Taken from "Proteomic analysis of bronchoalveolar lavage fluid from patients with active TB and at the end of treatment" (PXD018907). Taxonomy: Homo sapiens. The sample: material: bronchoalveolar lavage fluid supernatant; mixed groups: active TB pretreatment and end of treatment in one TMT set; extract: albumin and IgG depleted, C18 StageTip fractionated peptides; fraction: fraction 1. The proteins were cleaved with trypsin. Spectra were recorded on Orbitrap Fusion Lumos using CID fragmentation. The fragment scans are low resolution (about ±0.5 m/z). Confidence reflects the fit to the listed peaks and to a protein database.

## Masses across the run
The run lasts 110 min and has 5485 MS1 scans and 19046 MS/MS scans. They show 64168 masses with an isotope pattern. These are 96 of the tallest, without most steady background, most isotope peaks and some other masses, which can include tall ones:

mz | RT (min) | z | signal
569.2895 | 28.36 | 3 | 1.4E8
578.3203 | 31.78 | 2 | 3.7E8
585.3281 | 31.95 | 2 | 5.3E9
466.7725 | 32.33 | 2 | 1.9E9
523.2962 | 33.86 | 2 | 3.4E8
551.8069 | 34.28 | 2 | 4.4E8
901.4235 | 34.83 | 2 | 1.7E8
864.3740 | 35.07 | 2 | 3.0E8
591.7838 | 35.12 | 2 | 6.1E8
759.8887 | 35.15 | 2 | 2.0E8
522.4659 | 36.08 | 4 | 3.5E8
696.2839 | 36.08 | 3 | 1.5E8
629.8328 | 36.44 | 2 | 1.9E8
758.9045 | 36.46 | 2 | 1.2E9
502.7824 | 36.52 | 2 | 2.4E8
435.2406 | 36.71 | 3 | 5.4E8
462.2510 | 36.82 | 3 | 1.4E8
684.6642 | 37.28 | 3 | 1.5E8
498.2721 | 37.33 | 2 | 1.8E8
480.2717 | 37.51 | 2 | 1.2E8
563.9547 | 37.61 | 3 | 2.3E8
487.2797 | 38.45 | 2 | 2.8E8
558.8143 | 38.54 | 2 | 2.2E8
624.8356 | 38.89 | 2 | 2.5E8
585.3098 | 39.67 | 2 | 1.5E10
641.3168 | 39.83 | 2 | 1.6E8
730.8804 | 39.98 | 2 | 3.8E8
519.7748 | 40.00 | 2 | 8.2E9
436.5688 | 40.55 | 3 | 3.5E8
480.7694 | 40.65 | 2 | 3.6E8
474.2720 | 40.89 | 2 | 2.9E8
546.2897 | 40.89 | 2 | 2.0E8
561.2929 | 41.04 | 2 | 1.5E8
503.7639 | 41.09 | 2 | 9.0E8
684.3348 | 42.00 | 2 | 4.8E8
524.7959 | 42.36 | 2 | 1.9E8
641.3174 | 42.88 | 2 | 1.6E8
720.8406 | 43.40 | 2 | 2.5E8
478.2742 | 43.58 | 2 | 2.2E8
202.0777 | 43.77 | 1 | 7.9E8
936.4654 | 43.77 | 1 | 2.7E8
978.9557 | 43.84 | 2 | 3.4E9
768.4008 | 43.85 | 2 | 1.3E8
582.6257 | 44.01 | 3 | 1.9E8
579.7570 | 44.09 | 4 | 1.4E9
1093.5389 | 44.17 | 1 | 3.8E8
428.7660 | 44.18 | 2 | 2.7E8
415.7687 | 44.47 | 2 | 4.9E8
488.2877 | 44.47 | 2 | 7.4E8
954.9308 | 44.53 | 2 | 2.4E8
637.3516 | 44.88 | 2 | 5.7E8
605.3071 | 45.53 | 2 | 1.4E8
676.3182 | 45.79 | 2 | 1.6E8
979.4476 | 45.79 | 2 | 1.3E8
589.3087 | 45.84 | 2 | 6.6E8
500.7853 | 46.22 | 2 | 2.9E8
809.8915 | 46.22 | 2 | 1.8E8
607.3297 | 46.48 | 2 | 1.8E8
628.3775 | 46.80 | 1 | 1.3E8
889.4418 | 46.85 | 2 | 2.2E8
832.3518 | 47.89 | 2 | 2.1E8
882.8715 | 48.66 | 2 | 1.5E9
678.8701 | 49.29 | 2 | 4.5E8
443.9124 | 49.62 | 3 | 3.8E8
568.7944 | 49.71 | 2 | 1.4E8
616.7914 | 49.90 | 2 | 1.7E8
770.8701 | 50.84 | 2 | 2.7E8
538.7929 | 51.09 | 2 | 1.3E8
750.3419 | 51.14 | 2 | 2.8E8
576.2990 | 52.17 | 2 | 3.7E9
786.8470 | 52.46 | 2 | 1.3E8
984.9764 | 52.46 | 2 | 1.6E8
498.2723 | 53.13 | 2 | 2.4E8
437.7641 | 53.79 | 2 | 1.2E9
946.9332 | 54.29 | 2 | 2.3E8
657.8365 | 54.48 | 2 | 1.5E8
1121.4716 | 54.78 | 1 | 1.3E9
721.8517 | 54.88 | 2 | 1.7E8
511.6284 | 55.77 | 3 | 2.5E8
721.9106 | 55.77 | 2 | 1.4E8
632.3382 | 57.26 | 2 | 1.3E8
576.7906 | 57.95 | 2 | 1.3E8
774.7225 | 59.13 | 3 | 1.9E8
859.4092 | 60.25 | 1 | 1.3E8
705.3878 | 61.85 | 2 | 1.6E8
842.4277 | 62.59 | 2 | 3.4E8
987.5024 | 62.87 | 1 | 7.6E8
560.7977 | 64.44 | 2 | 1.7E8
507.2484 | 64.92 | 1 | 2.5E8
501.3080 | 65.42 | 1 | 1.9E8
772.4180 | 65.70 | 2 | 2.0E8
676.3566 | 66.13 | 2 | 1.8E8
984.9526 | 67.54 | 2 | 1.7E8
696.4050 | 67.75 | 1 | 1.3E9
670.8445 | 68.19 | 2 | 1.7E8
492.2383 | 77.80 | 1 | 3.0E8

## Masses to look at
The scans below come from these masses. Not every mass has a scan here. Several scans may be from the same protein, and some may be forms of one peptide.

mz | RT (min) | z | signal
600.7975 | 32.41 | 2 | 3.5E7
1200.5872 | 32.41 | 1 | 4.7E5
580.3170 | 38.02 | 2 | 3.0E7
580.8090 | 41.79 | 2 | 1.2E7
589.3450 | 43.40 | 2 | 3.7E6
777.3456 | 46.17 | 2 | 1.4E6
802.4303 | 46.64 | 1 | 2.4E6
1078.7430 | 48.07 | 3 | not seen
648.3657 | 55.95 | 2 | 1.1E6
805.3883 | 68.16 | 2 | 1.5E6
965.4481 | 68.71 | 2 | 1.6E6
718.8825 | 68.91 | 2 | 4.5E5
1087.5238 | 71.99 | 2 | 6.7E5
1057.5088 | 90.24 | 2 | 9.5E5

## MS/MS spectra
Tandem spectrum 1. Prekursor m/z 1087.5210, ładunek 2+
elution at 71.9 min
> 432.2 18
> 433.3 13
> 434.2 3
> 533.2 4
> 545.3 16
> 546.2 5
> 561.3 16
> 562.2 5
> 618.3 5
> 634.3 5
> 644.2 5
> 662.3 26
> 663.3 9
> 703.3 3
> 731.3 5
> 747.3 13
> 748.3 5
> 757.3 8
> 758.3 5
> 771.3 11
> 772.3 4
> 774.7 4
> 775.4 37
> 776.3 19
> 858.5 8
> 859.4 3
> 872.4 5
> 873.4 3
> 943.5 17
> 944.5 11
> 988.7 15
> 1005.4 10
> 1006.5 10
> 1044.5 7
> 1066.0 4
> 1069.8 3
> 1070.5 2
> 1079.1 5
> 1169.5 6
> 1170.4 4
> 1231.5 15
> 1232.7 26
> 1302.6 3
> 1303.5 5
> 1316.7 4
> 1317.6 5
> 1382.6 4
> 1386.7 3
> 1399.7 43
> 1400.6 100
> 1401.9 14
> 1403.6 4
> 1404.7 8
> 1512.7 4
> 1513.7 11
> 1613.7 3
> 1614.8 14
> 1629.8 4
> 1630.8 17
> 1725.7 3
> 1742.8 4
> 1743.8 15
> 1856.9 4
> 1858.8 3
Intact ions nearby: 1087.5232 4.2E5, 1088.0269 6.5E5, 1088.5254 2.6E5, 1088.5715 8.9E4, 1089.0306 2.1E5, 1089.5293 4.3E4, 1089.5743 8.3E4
Rank 1: [TMT6plex]-SDETLPAPEFSPEPESGR, 99%
From: Alpha-1B-glycoprotein (A1BG, P04217)
Marked peaks: 432.2 -> b2 | 533.2 -> a3 | 545.3 -> y5 | 546.2 -> y5 iso1 | 561.3 -> b3 | 562.2 -> b3 iso1 | 634.3 -> a4 | 644.2 -> b4-H2O | 662.3 -> b4 | 663.3 -> b4 iso1 | 747.3 -> a5 | 757.3 -> b5-H2O | 771.3 -> y7 | 772.3 -> y7 iso1 | 775.4 -> b5 | 776.3 -> b5 iso1 | 858.5 -> y8 | 859.4 -> y8 iso1 | 872.4 -> b6 | 873.4 -> b6 iso1 | 943.5 -> b7 | 944.5 -> b7 iso1 | 1005.4 -> y9 | 1169.5 -> b9 | 1170.4 -> b9 iso1 | 1231.5 -> y11 | 1302.6 -> y12 | 1316.7 -> b10 | 1382.6 -> y13-NH3 | 1386.7 -> b11-NH3 | 1399.7 -> y13 | 1403.6 -> b11 | 1512.7 -> y14 | 1613.7 -> y15 | 1629.8 -> b13 | 1725.7 -> y16-NH3 | 1742.8 -> y16

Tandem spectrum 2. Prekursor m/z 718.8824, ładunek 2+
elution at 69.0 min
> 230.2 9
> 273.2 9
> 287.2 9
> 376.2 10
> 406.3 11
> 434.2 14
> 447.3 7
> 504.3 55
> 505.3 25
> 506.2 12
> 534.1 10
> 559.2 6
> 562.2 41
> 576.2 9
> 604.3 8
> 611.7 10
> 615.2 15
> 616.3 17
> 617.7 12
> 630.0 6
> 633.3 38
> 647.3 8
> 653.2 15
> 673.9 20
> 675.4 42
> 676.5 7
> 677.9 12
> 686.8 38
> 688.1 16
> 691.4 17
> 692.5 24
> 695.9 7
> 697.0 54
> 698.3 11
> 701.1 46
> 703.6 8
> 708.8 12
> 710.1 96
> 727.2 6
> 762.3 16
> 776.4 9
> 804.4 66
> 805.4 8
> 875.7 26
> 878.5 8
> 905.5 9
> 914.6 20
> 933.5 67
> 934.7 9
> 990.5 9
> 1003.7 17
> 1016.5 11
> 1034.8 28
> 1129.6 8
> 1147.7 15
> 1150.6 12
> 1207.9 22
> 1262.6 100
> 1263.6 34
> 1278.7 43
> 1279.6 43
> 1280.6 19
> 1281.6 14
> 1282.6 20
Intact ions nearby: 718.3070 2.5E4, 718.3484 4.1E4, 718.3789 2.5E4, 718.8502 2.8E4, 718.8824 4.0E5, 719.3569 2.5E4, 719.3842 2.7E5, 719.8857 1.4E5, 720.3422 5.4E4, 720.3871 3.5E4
Rank 1: [TMT6plex]-GFQIEETIDR, 99%
From: Annexin A5 (ANXA5, P08758)
Marked peaks: 287.2 -> b1 | 406.3 -> a2 | 434.2 -> b2 | 504.3 -> y4 | 505.3 -> y4 iso1 | 562.2 -> b3 | 616.3 -> y5-NH3 | 633.3 -> y5 | 675.4 -> b4 | 676.5 -> b4 iso1 | 710.1 -> p-H2O 2+ | 762.3 -> y6 | 776.4 -> a5 | 804.4 -> b5 | 805.4 -> b5 iso1 | 905.5 -> a6 | 933.5 -> b6 | 1016.5 -> b7-H2O | 1129.6 -> b8-H2O | 1147.7 -> b8 | 1150.6 -> y9 | 1262.6 -> b9 | 1263.6 -> b9 iso1

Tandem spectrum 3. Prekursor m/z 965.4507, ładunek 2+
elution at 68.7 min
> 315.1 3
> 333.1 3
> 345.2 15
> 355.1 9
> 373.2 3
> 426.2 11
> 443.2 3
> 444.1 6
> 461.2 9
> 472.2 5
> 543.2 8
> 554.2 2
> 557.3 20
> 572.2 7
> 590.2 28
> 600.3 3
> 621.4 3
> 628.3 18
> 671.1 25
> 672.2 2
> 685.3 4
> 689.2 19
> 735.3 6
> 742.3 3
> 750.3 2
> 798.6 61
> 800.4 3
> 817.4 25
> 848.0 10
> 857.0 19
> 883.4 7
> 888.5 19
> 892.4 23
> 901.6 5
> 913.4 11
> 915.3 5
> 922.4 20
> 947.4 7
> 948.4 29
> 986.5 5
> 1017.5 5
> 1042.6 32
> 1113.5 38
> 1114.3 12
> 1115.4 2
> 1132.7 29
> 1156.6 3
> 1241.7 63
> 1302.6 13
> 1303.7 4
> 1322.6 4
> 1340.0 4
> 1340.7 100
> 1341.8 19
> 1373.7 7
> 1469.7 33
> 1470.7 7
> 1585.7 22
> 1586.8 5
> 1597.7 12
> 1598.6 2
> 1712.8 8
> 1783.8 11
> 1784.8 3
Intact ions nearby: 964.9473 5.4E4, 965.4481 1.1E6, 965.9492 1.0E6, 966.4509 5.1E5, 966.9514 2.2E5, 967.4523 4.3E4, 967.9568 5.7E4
Rank 1: [TMT6plex]-DPDAGIDEAQVEQDAQ, 99%
From: Annexin A5 (ANXA5, P08758)
Marked peaks: 315.1 -> y3-H2O | 333.1 -> y3 | 345.2 -> b1 | 443.2 -> y4-H2O | 444.1 -> y4-NH3 | 461.2 -> y4 | 557.3 -> b3 | 572.2 -> y5-H2O | 590.2 -> y5 | 600.3 -> a4 | 628.3 -> b4 | 685.3 -> b5 | 689.2 -> y6 | 798.6 -> b6 | 800.4 -> y7-NH3 | 817.4 -> y7 | 888.5 -> y8 | 913.4 -> b7 | 1017.5 -> y9 | 1042.6 -> b8 | 1113.5 -> b9 | 1114.3 -> b9 iso1 | 1132.7 -> y10 | 1241.7 -> b10 | 1302.6 -> y12 | 1303.7 -> y12 iso1 | 1322.6 -> b11-H2O | 1340.7 -> b11 | 1341.8 -> b11 iso1 | 1373.7 -> y13 | 1469.7 -> b12 | 1585.7 -> y15 | 1586.8 -> y15 iso1 | 1597.7 -> b13 | 1598.6 -> b13 iso1 | 1712.8 -> b14 | 1783.8 -> b15 | 1784.8 -> b15 iso1

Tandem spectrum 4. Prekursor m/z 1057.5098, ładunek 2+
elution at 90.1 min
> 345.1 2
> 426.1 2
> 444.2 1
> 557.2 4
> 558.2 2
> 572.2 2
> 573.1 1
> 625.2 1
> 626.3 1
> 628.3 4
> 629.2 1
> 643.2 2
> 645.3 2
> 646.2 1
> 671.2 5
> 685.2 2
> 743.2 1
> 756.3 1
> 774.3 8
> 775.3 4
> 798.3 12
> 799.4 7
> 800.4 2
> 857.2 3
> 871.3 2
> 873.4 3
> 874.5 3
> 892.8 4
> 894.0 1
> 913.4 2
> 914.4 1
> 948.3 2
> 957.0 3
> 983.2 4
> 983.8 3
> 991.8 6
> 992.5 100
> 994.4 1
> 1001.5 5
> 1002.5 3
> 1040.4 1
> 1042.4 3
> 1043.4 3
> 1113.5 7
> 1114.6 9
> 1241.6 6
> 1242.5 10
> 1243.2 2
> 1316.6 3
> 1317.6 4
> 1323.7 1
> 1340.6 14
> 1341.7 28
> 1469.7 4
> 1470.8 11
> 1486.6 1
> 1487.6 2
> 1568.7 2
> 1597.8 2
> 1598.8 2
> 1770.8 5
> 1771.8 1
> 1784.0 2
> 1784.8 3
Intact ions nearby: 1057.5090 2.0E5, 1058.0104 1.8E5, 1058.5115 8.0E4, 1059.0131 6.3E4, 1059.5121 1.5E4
Relative to scan 3, this peptide measures about 184.12 Da heavier. The peaks in common include that scan's b1, b3, b6, b8, b9, b10 and b11. Moved by the same mass: that scan's y4 to 645.3 (y6 here), y5 to 774.3 (y7 here), y6 to 873.4 (y8 here), y7 to 1001.5 (y9 here), y10 to 1316.6 (y12 here).
Rank 1: [TMT6plex]-DPDAGIDEAQVEQDAQAL, 99%
From: Annexin A5 (ANXA5, P08758)
Marked peaks: 345.1 -> b1 | 557.2 -> b3 | 558.2 -> b3 iso1 | 645.3 -> y6 | 646.2 -> y6 iso1 | 774.3 -> y7 | 775.3 -> y7 iso1 | 798.3 -> b6 | 799.4 -> b6 iso1 | 873.4 -> y8 | 1001.5 -> y9 | 1002.5 -> y9 iso1 | 1042.4 -> b8 | 1043.4 -> b8 iso1 | 1113.5 -> b9 | 1241.6 -> b10 | 1316.6 -> y12 | 1340.6 -> b11

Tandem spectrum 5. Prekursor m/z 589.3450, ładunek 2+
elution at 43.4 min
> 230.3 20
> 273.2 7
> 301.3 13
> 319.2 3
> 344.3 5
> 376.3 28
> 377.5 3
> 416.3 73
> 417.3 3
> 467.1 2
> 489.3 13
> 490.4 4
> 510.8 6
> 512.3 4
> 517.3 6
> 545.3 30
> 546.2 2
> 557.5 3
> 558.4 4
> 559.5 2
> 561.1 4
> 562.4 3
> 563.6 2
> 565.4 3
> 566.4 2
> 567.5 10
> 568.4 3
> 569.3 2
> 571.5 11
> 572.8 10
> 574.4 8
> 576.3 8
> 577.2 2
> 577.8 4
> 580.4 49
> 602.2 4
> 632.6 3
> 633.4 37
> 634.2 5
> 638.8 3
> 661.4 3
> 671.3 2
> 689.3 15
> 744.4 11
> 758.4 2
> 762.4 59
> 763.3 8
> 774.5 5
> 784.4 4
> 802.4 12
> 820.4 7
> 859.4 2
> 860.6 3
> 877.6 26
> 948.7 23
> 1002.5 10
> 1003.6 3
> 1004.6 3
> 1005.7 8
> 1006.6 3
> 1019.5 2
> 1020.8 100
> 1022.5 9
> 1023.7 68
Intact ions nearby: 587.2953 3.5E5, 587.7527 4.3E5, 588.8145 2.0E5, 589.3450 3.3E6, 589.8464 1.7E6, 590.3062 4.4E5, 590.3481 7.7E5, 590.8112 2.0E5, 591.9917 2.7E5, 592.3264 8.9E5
Rank 1: [TMT6plex]-ADEGSLK[TMT6plex], 99%
From: Transcobalamin-1 (TCN1, P20061)
Marked peaks: 273.2 -> a1 | 301.3 -> b1 | 376.3 -> y1 | 416.3 -> b2 | 417.3 -> b2 iso1 | 489.3 -> y2 | 490.4 -> y2 iso1 | 517.3 -> a3 | 545.3 -> b3 | 546.2 -> b3 iso1 | 558.4 -> y3-H2O | 559.5 -> y3-H2O iso1 | 576.3 -> y3 | 577.2 -> y3 iso1 | 580.4 -> p-H2O 2+ | 602.2 -> b4 | 633.4 -> y4 | 634.2 -> y4 iso1 | 671.3 -> b5-H2O | 689.3 -> b5 | 744.4 -> y5-H2O | 762.4 -> y5 | 763.3 -> y5 iso1 | 784.4 -> b6-H2O | 802.4 -> b6 | 859.4 -> y6-H2O | 877.6 -> y6

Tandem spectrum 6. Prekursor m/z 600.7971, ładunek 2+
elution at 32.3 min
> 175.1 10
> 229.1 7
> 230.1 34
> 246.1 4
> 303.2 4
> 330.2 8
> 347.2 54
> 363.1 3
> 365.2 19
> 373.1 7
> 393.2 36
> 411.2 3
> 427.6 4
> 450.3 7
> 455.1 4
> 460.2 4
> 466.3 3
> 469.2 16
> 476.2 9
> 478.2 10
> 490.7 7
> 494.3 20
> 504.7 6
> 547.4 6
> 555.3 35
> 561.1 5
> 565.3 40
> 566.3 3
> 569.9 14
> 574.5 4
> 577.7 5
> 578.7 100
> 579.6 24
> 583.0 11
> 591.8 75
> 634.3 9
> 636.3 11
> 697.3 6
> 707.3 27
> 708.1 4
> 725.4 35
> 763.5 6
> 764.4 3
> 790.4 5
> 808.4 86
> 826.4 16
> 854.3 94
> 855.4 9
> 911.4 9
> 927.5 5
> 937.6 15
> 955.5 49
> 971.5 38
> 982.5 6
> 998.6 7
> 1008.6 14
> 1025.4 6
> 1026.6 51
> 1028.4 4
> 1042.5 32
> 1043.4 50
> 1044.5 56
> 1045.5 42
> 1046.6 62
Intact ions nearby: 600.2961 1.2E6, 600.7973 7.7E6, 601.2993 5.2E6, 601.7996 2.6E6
Rank 1: [TMT6plex]-YTAC[Carbamidomethyl]ETAR, 99%
From: Prothrombin (F2, P00734)
Marked peaks: 175.1 -> y1 | 229.1 -> y2-NH3 | 246.1 -> y2 | 330.2 -> y3-NH3 | 347.2 -> y3 | 365.2 -> a1 | 393.2 -> b1 | 466.3 -> a2 | 476.2 -> y4 or b2-H2O | 494.3 -> b2 | 547.4 -> b3-H2O | 565.3 -> b3 | 566.3 -> b3 iso1 | 591.8 -> p-H2O 2+ | 636.3 -> y5 | 697.3 -> a4 | 707.3 -> y6 | 708.1 -> y6 iso1 | 725.4 -> b4 | 790.4 -> y7-H2O | 808.4 -> y7 | 854.3 -> b5 | 855.4 -> b5 iso1 | 927.5 -> a6 | 937.6 -> b6-H2O | 955.5 -> b6

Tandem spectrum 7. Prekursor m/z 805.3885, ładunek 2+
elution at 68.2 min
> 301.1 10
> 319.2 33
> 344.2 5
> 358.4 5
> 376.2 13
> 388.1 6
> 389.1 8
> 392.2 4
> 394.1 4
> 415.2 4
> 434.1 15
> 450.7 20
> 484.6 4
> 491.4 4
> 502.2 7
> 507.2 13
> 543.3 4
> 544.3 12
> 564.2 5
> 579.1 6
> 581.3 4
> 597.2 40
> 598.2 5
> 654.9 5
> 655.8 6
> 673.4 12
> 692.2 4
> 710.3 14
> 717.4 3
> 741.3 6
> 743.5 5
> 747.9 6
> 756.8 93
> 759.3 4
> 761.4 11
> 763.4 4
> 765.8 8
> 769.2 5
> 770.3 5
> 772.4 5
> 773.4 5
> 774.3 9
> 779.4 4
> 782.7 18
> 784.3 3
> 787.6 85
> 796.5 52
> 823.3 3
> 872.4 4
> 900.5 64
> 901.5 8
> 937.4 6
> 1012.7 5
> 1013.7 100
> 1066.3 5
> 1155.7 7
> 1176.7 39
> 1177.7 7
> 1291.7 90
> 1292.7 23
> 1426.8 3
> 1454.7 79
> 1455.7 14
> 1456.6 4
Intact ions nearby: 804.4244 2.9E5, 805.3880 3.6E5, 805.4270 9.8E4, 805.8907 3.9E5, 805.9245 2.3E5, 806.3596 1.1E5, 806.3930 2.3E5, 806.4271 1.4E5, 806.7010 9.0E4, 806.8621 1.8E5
Rank 1: [TMT6plex]-NAEENLIYDYH, 99%
From: Transcobalamin-1 (TCN1, P20061)
Marked peaks: 301.1 -> y2-H2O | 319.2 -> y2 | 344.2 -> b1 | 415.2 -> b2 | 434.1 -> y3 | 544.3 -> b3 | 597.2 -> y4 | 598.2 -> y4 iso1 | 673.4 -> b4 | 710.3 -> y5 | 770.3 -> b5-NH3 | 796.5 -> p-H2O 2+ | 823.3 -> y6 | 872.4 -> a6 | 900.5 -> b6 | 901.5 -> b6 iso1 | 937.4 -> y7 | 1013.7 -> b7 | 1176.7 -> b8 | 1177.7 -> b8 iso1 | 1291.7 -> b9 | 1292.7 -> b9 iso1 | 1426.8 -> a10 | 1454.7 -> b10 | 1455.7 -> b10 iso1

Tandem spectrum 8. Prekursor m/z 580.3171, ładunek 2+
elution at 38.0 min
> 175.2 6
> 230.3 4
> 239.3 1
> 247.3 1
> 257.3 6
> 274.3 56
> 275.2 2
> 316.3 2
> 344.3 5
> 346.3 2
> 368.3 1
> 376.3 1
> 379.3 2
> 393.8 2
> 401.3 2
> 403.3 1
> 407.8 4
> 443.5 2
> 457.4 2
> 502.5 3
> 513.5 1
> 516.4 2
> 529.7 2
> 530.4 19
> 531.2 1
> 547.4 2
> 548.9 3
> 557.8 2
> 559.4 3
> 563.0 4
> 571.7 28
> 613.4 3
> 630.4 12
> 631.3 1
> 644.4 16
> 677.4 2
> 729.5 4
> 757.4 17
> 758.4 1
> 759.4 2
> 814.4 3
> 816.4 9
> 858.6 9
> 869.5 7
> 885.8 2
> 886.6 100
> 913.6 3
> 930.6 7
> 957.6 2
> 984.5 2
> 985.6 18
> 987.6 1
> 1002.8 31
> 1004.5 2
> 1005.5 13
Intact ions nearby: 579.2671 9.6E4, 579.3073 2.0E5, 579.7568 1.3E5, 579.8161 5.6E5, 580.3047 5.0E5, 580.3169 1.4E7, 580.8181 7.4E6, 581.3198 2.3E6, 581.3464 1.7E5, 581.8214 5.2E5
Rank 1: [TMT6plex]-NGENLEVR, 99%
From: Transcobalamin-1 (TCN1, P20061)
Marked peaks: 175.2 -> y1 | 257.3 -> y2-NH3 | 274.3 -> y2 | 344.3 -> b1 | 401.3 -> b2 | 403.3 -> y3 | 502.5 -> a3 | 516.4 -> y4 | 530.4 -> b3 | 531.2 -> b3 iso1 | 571.7 -> p-H2O 2+ | 613.4 -> y5-NH3 | 630.4 -> y5 | 631.3 -> y5 iso1 | 644.4 -> b4 | 729.5 -> a5 | 757.4 -> b5 | 758.4 -> b5 iso1 | 816.4 -> y7 | 858.6 -> a6 | 869.5 -> b6-NH3 | 886.6 -> b6 | 985.6 -> b7

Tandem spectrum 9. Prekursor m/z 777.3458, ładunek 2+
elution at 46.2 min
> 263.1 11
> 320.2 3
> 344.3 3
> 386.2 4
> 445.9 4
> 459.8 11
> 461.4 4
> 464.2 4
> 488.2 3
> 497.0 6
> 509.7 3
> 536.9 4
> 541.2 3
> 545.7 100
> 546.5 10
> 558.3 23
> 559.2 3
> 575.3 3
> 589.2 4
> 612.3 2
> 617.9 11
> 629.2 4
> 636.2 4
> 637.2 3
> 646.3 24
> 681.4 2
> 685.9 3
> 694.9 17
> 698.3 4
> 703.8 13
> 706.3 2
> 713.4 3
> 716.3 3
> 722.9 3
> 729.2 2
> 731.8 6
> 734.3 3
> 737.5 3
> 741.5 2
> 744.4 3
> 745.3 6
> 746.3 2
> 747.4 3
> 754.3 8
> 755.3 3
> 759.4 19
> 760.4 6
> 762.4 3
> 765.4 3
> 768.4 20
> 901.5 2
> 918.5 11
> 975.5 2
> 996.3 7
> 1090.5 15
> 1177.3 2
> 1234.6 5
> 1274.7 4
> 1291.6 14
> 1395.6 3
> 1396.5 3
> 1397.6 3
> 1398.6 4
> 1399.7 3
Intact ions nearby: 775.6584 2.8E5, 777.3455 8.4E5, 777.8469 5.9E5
Rank 1: [TMT6plex]-RGDAC[Carbamidomethyl]EGDSGGPF, 99%
From: Prothrombin (F2, P00734)
Marked peaks: 263.1 -> y2 | 320.2 -> y3 | 386.2 -> b1 | 459.8 -> b6 2+ | 464.2 -> y5 | 541.2 -> b3-NH3 | 545.7 -> b8 2+ | 558.3 -> b3 | 559.2 -> b3 iso1 | 612.3 -> b4-NH3 | 617.9 -> b10 2+ | 646.3 -> b11 2+ | 694.9 -> b12 2+ | 747.4 -> y8-H2O | 765.4 -> y8 | 768.4 -> p-H2O 2+ | 901.5 -> b6-NH3 | 918.5 -> b6 | 975.5 -> b7 | 996.3 -> y10 | 1090.5 -> b8 | 1234.6 -> b10 | 1291.6 -> b11

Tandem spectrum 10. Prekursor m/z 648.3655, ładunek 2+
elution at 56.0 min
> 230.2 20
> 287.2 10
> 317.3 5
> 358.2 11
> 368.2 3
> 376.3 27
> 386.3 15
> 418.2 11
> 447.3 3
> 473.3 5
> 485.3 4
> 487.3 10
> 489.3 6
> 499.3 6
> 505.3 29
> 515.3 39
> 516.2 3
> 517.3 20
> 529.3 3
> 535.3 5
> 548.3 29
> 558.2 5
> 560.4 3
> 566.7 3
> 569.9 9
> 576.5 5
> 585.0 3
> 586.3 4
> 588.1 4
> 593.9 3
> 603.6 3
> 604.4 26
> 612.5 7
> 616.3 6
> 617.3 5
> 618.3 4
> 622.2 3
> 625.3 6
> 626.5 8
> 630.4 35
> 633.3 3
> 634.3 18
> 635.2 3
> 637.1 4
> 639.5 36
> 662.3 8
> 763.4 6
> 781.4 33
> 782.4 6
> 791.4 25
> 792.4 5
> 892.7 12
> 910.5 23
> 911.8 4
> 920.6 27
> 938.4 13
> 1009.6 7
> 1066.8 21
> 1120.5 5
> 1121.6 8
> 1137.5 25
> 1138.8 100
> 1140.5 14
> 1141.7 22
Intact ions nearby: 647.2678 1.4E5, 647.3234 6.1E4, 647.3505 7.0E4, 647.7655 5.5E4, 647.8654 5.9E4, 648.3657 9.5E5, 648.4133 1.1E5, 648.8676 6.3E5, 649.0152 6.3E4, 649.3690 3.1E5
Rank 1: [TMT6plex]-GVEFEEK[TMT6plex], 99%
From: Glutathione S-transferase A1 (GSTA1, P08263) (or a close relative)
Marked peaks: 287.2 -> b1 | 358.2 -> a2 or y1-H2O | 368.2 -> b2-H2O | 376.3 -> y1 | 386.3 -> b2 | 487.3 -> a3 or y2-H2O | 505.3 -> y2 | 515.3 -> b3 | 516.2 -> b3 iso1 | 616.3 -> y3-H2O | 634.3 -> y3 | 635.2 -> y3 iso1 | 639.5 -> p-H2O 2+ | 662.3 -> b4 | 781.4 -> y4 | 782.4 -> y4 iso1 | 791.4 -> b5 | 792.4 -> b5 iso1 | 910.5 -> y5 | 1009.6 -> y6

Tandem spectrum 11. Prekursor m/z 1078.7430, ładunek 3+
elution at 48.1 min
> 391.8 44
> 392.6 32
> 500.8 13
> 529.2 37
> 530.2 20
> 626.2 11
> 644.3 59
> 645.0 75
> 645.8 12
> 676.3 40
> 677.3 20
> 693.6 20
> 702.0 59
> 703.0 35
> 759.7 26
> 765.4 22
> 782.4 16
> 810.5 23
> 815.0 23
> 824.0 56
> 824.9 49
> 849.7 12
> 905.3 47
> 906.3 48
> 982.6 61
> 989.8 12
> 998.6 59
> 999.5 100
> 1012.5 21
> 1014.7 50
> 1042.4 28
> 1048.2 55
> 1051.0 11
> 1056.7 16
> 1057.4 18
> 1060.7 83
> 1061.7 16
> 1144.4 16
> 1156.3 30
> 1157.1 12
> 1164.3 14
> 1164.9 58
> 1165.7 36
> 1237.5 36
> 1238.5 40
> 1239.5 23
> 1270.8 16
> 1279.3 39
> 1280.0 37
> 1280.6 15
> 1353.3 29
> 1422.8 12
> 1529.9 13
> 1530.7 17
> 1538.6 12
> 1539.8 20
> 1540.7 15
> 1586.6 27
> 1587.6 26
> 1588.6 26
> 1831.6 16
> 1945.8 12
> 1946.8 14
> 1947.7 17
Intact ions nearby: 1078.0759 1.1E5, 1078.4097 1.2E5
Rank 1: [TMT6plex]-C[Carbamidomethyl]NGDNDC[Carbamidomethyl]GDFSDEDDC[Carbamidomethyl]ESEPRPPC[Carbamidomethyl]R as its M+2 isotope, 50% / [TMT6plex]-C[Carbamidomethyl]N[Deamidated]GDNDC[Carbamidomethyl]GDFSDEDDC[Carbamidomethyl]ESEPRPPC[Carbamidomethyl]R as its M+1 isotope, 30% / [TMT6plex]-C[Carbamidomethyl]NGDN[Deamidated]DC[Carbamidomethyl]GDFSDEDDC[Carbamidomethyl]ESEPRPPC[Carbamidomethyl]R as its M+1 isotope, 10%
The extra dalton could be deamidation or an isotope peak.
From: Complement component C9 (C9, P02748)
Marked peaks, taking the likeliest candidate: 391.8 -> y6 2+ | 529.2 -> y4 | 644.3 -> y10 2+ | 676.3 -> b4 | 677.3 -> b4 iso1 | 702.0 -> y11 2+ | 759.7 -> y12 2+ | 765.4 -> y6-NH3 | 782.4 -> y6 | 815.0 -> y13-H2O 2+ or y20 3+ | 824.0 -> y13 2+ | 905.3 -> b6 | 998.6 -> y8 or y16 2+ | 1164.3 -> y19 2+ | 1237.5 -> b9 | 1279.3 -> y21 2+ | 1529.9 -> b24 2+ | 1586.6 -> b12 | 1587.6 -> b12 iso1 | 1831.6 -> y15-NH3

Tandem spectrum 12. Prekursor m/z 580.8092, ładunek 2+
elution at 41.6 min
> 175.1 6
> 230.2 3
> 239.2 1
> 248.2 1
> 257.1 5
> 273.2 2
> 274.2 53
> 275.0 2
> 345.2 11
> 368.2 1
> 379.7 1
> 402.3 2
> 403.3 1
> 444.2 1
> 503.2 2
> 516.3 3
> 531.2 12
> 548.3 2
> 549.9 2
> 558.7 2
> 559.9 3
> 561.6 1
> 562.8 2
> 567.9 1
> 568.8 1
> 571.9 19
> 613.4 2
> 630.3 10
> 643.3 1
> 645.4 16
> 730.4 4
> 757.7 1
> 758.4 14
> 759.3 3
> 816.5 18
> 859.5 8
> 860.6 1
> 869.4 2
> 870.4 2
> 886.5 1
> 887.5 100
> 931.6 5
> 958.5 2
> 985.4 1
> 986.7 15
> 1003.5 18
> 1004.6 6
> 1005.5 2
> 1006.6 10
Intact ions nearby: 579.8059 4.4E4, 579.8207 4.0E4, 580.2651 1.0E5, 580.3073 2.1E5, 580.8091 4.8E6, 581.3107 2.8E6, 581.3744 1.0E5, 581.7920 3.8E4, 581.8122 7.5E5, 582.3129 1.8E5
Relative to scan 8, this peptide measures about 0.98 Da heavier. Shared peaks include scan 8's y1, y2, y4, y5 and y7.
Rank 1: [TMT6plex]-N[Deamidated]GENLEVR, 99%
From: Transcobalamin-1 (TCN1, P20061)
Marked peaks: 175.1 -> y1 | 257.1 -> y2-NH3 | 274.2 -> y2 | 345.2 -> b1 | 503.2 -> a3 | 516.3 -> y4 | 531.2 -> b3 | 571.9 -> p-H2O 2+ | 630.3 -> y5 | 645.4 -> b4 | 730.4 -> a5 | 758.4 -> b5 | 816.5 -> y7 | 859.5 -> a6 | 870.4 -> b6-NH3 | 887.5 -> b6 | 986.7 -> b7

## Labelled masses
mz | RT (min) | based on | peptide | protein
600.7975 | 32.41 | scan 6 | [TMT6plex]-YTAC[Carbamidomethyl]ETAR | F2
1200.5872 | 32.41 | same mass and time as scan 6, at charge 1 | [TMT6plex]-YTAC[Carbamidomethyl]ETAR | F2
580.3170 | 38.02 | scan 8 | [TMT6plex]-NGENLEVR | TCN1
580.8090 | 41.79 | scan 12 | [TMT6plex]-N[Deamidated]GENLEVR | TCN1
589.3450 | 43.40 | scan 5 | [TMT6plex]-ADEGSLK[TMT6plex] | TCN1
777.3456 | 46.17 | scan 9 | [TMT6plex]-RGDAC[Carbamidomethyl]EGDSGGPF | F2
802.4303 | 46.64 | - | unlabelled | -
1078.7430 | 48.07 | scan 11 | [TMT6plex]-C[Carbamidomethyl]NGDNDC[Carbamidomethyl]GDFSDEDDC[Carbamidomethyl]ESEPRPPC[Carbamidomethyl]R as its M+2 isotope (uncertain) | C9
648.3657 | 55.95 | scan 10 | [TMT6plex]-GVEFEEK[TMT6plex] | GSTA1 (or a close relative)
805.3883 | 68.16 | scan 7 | [TMT6plex]-NAEENLIYDYH | TCN1
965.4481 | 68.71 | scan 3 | [TMT6plex]-DPDAGIDEAQVEQDAQ | ANXA5
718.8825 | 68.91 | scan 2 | [TMT6plex]-GFQIEETIDR | ANXA5
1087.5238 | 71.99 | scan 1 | [TMT6plex]-SDETLPAPEFSPEPESGR | A1BG
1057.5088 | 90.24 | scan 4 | [TMT6plex]-DPDAGIDEAQVEQDAQAL | ANXA5

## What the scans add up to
- Scans 2, 3 and 4: 3 peptides of Annexin A5 (ANXA5, P08758). These scans cover residues 162-179 and 218-227 of its 320 residues.
- Scans 5, 7, 8 and 12: 3 peptides of Transcobalamin-1 (TCN1, P20061). These scans cover residues 107-117, 209-215 and 422-429 of its 433 residues.
- Scans 6 and 9: 2 peptides of Prothrombin (F2, P00734). These scans cover residues 87-94 and 560-572 of its 622 residues.